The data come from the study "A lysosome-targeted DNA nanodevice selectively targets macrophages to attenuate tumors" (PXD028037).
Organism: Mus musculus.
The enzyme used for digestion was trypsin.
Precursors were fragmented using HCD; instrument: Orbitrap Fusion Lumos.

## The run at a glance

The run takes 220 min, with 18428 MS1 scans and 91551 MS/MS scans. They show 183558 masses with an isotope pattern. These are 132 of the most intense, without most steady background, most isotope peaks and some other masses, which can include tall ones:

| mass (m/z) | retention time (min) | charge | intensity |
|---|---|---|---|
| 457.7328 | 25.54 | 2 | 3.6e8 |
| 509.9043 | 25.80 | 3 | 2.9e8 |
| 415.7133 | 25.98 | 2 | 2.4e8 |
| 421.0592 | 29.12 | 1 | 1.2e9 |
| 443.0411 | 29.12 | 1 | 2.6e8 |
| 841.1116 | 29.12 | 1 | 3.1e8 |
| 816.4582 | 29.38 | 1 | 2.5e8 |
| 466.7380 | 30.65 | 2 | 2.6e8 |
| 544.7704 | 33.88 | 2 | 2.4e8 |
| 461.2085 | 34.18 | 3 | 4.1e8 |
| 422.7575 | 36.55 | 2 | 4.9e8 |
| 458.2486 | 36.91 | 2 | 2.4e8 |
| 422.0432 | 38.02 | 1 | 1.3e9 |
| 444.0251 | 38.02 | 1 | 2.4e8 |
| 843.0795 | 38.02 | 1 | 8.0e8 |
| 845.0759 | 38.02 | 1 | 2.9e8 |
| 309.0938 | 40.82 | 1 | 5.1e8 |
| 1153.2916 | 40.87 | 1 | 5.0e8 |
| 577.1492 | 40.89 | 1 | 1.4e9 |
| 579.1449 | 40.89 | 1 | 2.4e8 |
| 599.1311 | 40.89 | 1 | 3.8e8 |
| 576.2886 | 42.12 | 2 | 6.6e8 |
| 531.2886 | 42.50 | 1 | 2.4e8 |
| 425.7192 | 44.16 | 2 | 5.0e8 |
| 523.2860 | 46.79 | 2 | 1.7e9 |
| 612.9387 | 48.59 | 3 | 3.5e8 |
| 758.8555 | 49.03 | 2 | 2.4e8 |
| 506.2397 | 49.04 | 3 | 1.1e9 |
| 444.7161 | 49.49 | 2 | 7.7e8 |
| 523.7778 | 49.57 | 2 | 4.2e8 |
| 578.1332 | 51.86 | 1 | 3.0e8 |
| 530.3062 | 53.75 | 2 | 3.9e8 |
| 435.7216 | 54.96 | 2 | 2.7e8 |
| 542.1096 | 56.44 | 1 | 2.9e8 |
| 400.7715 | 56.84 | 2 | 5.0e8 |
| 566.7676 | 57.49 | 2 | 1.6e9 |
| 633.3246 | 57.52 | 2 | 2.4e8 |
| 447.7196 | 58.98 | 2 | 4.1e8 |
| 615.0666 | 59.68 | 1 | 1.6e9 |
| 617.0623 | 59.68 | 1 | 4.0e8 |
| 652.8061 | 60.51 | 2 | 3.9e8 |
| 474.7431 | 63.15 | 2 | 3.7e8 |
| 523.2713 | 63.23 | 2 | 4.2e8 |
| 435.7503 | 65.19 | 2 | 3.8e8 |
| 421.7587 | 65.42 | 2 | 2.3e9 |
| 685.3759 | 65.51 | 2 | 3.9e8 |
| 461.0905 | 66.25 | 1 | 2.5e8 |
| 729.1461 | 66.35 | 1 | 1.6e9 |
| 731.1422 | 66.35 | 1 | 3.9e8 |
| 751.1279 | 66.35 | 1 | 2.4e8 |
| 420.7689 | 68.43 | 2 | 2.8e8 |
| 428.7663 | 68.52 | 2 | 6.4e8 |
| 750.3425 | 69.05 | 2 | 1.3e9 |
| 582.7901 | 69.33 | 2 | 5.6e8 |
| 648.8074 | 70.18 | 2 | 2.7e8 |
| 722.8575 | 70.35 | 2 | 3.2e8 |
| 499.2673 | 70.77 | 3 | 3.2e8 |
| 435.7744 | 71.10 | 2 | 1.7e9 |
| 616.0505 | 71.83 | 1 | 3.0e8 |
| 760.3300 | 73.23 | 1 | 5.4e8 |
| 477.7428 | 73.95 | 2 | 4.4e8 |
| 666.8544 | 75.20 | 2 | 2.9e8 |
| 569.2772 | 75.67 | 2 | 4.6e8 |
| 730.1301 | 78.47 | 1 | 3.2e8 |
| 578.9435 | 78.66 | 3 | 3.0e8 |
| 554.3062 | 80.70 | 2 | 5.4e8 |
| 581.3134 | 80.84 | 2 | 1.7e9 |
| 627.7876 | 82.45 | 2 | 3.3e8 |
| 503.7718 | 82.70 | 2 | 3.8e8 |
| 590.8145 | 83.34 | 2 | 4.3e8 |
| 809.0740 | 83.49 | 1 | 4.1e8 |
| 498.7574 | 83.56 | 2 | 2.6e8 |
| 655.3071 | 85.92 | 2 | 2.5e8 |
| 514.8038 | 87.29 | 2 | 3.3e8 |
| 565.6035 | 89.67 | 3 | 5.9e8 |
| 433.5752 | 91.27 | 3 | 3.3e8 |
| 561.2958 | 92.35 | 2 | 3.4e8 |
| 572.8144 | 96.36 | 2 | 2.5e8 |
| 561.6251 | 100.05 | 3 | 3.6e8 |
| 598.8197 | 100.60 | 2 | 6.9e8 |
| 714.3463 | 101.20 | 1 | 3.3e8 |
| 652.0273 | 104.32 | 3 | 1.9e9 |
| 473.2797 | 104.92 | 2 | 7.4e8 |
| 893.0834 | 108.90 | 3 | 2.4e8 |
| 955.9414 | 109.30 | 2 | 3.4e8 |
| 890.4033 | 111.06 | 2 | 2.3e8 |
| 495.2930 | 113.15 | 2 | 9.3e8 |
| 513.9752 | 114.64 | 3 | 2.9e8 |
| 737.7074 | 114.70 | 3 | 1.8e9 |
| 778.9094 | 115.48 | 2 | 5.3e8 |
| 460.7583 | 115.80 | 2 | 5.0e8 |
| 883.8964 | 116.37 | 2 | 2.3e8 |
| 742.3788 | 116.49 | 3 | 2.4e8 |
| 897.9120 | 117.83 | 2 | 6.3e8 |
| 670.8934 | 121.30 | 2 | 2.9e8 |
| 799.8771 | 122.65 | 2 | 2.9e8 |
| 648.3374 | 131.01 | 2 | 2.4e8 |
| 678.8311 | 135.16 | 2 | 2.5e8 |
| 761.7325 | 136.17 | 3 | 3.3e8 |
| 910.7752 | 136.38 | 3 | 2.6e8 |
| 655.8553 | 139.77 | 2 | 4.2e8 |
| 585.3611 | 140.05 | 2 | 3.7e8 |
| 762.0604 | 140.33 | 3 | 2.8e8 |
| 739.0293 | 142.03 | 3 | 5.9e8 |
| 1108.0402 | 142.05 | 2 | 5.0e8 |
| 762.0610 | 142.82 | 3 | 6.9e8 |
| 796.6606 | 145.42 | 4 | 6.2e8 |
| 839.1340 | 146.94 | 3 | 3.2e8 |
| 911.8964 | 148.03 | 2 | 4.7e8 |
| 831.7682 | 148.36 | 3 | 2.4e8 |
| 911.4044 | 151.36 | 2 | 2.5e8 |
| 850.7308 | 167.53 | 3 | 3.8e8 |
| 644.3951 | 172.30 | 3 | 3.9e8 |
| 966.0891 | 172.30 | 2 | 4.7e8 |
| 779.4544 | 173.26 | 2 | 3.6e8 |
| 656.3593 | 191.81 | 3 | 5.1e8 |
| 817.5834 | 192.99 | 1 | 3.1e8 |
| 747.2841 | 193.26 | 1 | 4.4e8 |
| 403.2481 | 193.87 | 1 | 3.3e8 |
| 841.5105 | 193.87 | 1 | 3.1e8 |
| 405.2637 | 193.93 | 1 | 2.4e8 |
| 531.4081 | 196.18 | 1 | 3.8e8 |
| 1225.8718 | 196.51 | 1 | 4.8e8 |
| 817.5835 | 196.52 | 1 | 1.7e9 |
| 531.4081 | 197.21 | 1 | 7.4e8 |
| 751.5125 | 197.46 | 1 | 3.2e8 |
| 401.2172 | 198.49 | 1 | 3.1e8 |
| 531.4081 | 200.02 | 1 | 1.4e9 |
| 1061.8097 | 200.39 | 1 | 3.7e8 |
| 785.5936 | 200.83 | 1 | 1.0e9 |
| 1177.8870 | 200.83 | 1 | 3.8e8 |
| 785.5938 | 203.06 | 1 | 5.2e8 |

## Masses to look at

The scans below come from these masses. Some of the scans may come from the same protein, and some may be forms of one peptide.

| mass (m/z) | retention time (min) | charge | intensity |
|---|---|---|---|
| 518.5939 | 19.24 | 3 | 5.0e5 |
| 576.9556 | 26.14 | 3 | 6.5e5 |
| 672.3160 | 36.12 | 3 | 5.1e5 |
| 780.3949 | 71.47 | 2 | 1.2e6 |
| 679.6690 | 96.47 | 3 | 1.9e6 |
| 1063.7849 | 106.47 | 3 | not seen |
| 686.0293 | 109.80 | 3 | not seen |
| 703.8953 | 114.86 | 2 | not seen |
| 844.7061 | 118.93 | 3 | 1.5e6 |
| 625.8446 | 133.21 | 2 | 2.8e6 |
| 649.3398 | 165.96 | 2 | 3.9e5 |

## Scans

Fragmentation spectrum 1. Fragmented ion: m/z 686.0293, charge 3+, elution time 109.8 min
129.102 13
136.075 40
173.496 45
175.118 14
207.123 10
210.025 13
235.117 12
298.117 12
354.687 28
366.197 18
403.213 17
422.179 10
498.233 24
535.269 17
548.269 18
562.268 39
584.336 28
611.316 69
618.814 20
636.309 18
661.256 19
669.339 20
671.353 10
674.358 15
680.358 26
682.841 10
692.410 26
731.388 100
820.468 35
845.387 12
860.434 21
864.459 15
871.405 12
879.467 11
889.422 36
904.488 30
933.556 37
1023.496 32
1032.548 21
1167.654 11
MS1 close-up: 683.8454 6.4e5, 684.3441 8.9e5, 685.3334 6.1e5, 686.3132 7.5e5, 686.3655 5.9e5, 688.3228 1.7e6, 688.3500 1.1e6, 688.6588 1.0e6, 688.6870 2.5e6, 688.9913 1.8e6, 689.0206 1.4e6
Sequence: RWTGEGTTPHLQSIFLGR
Confidence: 90%
Runners-up: nothing close
Source protein: ADP-ribosyl cyclase/cyclic ADP-ribose hydrolase (Bst1, A0A0R4J190)
What each peak is:
175.118 y(1)
692.410 y(6)
820.468 y(7)
933.556 y(8)
1167.654 y(10)
584.336 y(10)++
889.422 b(8)
562.268 b(10)++
618.814 b(11)++
682.841 b(12)++
871.405 b(8)-H2O
680.358 prec-NH3+++

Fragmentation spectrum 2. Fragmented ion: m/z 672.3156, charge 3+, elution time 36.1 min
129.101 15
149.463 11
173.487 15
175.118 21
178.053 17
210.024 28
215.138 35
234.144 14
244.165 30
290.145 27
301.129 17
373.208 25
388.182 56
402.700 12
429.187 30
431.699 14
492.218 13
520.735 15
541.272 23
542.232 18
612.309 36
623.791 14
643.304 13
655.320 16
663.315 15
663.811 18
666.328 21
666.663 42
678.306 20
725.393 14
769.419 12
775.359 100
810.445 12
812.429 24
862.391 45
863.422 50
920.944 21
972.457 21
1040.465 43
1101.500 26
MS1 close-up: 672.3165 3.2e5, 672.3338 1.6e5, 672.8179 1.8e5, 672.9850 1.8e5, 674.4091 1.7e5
Sequence: KSGDPSAGPDAGLSPGSQGDSK
Confidence: 90%
Runners-up: nothing close
Source protein: Unconventional myosin-IXb (Myo9b, Q9QY06)
What each peak is:
234.144 y(2)
678.306 y(7)
775.359 y(8)
862.391 y(9)
431.699 y(9)++
388.182 b(4)
643.304 b(7)
1040.465 b(12)
520.735 b(12)++
129.101 y(1)-H2O

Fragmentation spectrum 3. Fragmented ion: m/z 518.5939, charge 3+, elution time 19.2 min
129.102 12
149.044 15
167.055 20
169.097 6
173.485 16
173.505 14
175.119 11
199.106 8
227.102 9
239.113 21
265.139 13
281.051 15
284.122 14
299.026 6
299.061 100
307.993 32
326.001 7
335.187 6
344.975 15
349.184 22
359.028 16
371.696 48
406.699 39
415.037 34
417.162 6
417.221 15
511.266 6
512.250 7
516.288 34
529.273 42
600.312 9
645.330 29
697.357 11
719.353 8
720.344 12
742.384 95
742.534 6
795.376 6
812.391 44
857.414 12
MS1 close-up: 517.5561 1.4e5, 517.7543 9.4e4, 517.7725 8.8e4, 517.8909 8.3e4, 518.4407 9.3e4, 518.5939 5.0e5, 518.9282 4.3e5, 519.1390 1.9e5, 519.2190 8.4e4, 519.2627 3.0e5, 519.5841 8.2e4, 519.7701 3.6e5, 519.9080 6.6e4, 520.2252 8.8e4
Sequence: RKEDPADPEVNQR
Confidence: 99%
Runners-up: nothing close
Source protein: KN motif and ankyrin repeat domain-containing protein 2 (Kank2, Q8BX02)
What each peak is:
175.119 y(1)
417.221 y(3)
516.288 y(4)
645.330 y(5)
742.384 y(6)
371.696 y(6)++
857.414 y(7)
529.273 b(4)
265.139 b(4)++
697.357 b(6)
349.184 b(6)++
812.391 b(7)
406.699 b(7)++
511.266 b(4)-H2O
512.250 b(4)-NH3
169.097 internal PA
199.106 internal PE-CO
227.102 internal PE
284.122 internal DPA

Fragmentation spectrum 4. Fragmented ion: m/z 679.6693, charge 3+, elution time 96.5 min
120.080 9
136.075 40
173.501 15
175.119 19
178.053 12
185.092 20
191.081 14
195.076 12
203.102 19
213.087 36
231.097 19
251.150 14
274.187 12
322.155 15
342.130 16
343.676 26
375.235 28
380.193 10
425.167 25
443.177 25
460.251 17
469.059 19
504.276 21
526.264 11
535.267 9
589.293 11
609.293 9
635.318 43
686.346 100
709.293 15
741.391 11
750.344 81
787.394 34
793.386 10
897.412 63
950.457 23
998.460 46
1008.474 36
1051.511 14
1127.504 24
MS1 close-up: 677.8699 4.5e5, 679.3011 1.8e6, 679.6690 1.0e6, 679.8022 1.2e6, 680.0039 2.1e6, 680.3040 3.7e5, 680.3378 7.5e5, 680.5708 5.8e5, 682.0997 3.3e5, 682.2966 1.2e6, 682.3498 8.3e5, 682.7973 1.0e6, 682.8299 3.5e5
Sequence: LHEFTISGTTYTPEGEVR
Confidence: 99%
Runners-up: nothing close
Source protein: Sarcoplasmic/endoplasmic reticulum calcium ATPase 3 (Atp2a3, Q64518)
What each peak is:
175.119 y(1)
274.187 y(2)
460.251 y(4)
589.293 y(5)
686.346 y(6)
343.676 y(6)++
787.394 y(7)
950.457 y(8)
1051.511 y(9)
251.150 b(2)
380.193 b(3)
741.391 b(6)
535.267 b(10)-H2O++
120.080 Imm-F
136.075 Imm-Y
Likely interfering peptide: ETETFDMESLR (2+, m/z 679.30): b(2) 231.097, y(3) 375.235, y(4) 504.276, y(5) 635.318, y(6) 750.344, y(7) 897.412, y(8) 998.460, y(9) 1127.504

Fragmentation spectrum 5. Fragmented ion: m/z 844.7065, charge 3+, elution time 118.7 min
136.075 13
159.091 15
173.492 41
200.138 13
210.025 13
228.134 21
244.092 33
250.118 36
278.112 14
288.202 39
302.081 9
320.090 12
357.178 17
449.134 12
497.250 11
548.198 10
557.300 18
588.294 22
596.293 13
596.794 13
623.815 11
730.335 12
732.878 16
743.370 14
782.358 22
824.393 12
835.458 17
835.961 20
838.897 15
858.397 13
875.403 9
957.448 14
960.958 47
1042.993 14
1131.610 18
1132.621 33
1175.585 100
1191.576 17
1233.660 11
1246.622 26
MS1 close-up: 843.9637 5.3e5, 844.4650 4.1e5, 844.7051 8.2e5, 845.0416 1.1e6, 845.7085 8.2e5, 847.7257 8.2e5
Sequence: DGM[+15.9949]EYPFIGEGEPHVDGEPGDLR
Confidence: 99%
Runners-up: nothing close
Source protein: DnaJ homolog subfamily B member 11 (Dnajb11, Q99KV1)
What each peak is:
288.202 y(2)
557.300 y(5)
743.370 y(7)
858.397 y(8)
1191.576 y(11)
596.293 y(11)++
782.358 y(15)++
838.897 y(16)++
960.958 y(18)++
320.090 b(3)
449.134 b(4)
302.081 b(3)-H2O
548.198 b(5)-CH4SO
244.092 internal GEG
357.178 internal IGEG
136.075 Imm-Y
596.794 y(11)++ M+1

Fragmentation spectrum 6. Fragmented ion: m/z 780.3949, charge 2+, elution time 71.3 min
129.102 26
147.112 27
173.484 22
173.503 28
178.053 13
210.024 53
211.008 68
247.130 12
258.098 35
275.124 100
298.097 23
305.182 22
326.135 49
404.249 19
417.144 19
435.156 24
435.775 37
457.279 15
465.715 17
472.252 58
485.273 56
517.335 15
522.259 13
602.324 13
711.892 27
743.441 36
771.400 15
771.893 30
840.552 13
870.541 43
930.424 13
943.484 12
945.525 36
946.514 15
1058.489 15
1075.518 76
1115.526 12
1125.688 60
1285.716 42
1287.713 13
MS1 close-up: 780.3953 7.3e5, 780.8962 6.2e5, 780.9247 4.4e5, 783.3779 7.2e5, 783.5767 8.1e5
Sequence: KGEGLPNFDNNNIK
Confidence: 60%
Runners-up: nothing close
Source protein: DnaJ homolog subfamily B member 11 (Dnajb11, Q99KV1), if the peptide is right
What each peak is:
147.112 y(1)
602.324 y(5)
1075.518 y(9)
485.273 b(5)
129.102 y(1)-H2O
1058.489 y(9)-NH3
457.279 a(5)
771.400 prec-H2O++
771.893 prec-NH3++

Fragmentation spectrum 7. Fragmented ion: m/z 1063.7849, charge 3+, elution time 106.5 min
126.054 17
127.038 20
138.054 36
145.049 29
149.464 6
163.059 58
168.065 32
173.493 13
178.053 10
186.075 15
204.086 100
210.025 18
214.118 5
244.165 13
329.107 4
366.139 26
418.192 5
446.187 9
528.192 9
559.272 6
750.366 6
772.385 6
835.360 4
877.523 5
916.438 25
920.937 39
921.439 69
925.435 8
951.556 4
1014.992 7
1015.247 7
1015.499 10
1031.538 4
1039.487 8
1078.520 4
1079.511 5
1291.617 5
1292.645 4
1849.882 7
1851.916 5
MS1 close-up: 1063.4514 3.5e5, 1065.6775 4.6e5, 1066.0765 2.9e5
Sequence: no peptide assigned

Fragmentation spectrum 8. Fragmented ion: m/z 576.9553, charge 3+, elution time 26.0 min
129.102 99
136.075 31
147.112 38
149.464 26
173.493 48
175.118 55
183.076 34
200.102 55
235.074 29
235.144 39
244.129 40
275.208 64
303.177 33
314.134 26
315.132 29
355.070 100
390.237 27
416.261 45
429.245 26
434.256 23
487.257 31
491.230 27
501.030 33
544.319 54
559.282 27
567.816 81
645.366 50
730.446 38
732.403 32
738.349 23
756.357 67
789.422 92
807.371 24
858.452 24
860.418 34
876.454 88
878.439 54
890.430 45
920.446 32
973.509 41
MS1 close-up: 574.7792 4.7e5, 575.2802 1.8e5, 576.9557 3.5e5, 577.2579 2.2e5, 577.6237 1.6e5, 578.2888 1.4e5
Sequence: AQDKPESPSGSTQIQR
Confidence: 99%
Runners-up: nothing close
Source protein: Unconventional myosin-IXb (Myo9b, Q9QY06)
What each peak is:
175.118 y(1)
303.177 y(2)
416.261 y(3)
544.319 y(4)
645.366 y(5)
732.403 y(6)
789.422 y(7)
876.454 y(8)
973.509 y(9)
487.257 y(9)++
200.102 b(2)
315.132 b(3)
756.357 b(7)
858.452 y(8)-H2O
183.076 b(2)-NH3
738.349 b(7)-H2O
244.129 internal DK
314.134 internal PES

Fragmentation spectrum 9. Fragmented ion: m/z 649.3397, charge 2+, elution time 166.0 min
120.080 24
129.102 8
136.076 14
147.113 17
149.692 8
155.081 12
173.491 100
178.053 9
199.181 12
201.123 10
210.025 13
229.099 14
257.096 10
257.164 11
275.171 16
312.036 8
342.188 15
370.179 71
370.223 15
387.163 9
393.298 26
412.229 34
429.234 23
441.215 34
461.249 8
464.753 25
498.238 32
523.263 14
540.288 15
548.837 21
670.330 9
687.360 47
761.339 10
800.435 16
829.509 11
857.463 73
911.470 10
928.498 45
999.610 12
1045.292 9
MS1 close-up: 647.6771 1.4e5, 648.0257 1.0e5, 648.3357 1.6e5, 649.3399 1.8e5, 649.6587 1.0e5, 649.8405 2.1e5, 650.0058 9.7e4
Sequence: C[+39.9949]LLAGLFQHQK
Confidence: 75%
Runners-up: nothing close
Source protein: Lysophosphatidic acid phosphatase type 6 (Acp6, Q8BP40), if the peptide is right
What each peak is:
147.113 y(1)
275.171 y(2)
412.229 y(3)
540.288 y(4)
687.360 y(5)
800.435 y(6)
857.463 y(7)
429.234 y(7)++
928.498 y(8)
464.753 y(8)++
257.096 b(2)
370.179 b(3)
441.215 b(4)
498.238 b(5)
129.102 y(1)-H2O
523.263 y(4)-NH3
670.330 y(5)-NH3
911.470 y(8)-NH3
229.099 a(2)
342.188 a(3)
120.080 Imm-F

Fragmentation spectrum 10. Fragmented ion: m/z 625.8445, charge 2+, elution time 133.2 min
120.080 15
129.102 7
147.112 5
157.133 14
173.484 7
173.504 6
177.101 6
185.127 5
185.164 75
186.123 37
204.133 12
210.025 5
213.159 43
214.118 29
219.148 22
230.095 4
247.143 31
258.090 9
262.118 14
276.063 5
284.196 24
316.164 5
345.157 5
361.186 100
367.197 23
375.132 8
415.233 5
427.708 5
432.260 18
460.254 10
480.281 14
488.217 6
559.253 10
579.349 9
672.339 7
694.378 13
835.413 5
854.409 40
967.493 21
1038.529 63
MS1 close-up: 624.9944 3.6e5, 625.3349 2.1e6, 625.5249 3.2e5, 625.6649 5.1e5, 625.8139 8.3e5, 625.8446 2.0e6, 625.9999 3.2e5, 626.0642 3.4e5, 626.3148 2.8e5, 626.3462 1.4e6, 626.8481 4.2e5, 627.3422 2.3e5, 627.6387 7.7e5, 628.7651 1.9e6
Sequence: LVALC[+57.0215]DVLYGK
Confidence: 99%
Runners-up: nothing close
Source protein: ADP-ribosyl cyclase/cyclic ADP-ribose hydrolase (Bst1, A0A0R4J190)
What each peak is:
147.112 y(1)
204.133 y(2)
367.197 y(3)
480.281 y(4)
579.349 y(5)
694.378 y(6)
854.409 y(7)
427.708 y(7)++
967.493 y(8)
1038.529 y(9)
213.159 b(2)
284.196 b(3)
672.339 b(6)
129.102 y(1)-H2O
186.123 y(2)-H2O
185.164 a(2)
157.133 internal AL-CO
185.127 internal AL
276.063 internal C[+57.0215]D
345.157 internal ALC[+57.0215]
375.132 internal C[+57.0215]DV
488.217 internal LC[+57.0215]DV

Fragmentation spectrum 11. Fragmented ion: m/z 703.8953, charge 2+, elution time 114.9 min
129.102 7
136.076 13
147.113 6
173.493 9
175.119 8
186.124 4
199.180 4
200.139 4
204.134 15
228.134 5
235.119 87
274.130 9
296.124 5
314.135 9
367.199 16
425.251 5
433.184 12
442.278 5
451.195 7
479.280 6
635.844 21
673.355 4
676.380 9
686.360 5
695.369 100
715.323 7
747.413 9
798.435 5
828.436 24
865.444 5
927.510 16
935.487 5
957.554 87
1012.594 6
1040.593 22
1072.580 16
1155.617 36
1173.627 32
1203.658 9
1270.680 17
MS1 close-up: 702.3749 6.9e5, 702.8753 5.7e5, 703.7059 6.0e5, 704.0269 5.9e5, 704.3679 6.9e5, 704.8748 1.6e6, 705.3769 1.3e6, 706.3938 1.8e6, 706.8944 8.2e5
Against scan 10, this peptide measures about 156.10 Da heavier. Recurring here: scan 10's y(1), y(2) and y(3). Moved by the same mass: that scan's b(6) to 828.436 (b(7) here).
Sequence: RLVALC[+57.0215]DVLYGK
Confidence: 90%
Runners-up: nothing close
Source protein: ADP-ribosyl cyclase/cyclic ADP-ribose hydrolase (Bst1, A0A0R4J190)
What each peak is:
147.113 y(1)
204.134 y(2)
367.199 y(3)
828.436 b(7)
927.510 b(8)
1040.593 b(9)
1203.658 b(10)
129.102 y(1)-H2O
186.124 y(2)-H2O
1012.594 a(9)
136.076 Imm-Y
Likely interfering peptide: HPTDPLASFPGLR (2+, m/z 704.37): y(1) 175.119, b(2) 235.119, y(4) 442.278, b(4) 451.195, y(6) 676.380, y(7) 747.413, y(9) 957.554, y(10) 1072.580, y(11) 1173.627, y(12) 1270.680

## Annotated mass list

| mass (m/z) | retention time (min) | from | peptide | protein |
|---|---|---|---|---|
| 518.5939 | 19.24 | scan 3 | RKEDPADPEVNQR | Kank2 |
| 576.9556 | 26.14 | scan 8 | AQDKPESPSGSTQIQR | Myo9b |
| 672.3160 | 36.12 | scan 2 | KSGDPSAGPDAGLSPGSQGDSK | Myo9b |
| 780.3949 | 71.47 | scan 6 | KGEGLPNFDNNNIK (uncertain) | Dnajb11, if the peptide is right |
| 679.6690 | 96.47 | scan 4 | LHEFTISGTTYTPEGEVR | Atp2a3 |
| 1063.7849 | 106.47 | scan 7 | not assigned | - |
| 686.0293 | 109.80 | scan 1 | RWTGEGTTPHLQSIFLGR | Bst1 |
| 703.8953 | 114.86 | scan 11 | RLVALC[+57.0215]DVLYGK | Bst1 |
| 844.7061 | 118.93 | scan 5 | DGM[+15.9949]EYPFIGEGEPHVDGEPGDLR | Dnajb11 |
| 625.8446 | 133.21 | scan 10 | LVALC[+57.0215]DVLYGK | Bst1 |
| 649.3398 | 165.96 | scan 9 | C[+39.9949]LLAGLFQHQK (uncertain) | Acp6, if the peptide is right |

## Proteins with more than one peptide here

- Scans 1, 10 and 11: 3 peptides of ADP-ribosyl cyclase/cyclic ADP-ribose hydrolase (Bst1, A0A0R4J190). These scans cover residues 28-45 and 118-129 of its 311 residues.
- Scans 2 and 8: 2 peptides of Unconventional myosin-IXb (Myo9b, Q9QY06). These scans cover residues 1258-1273 and 1358-1379 of its 2114 residues.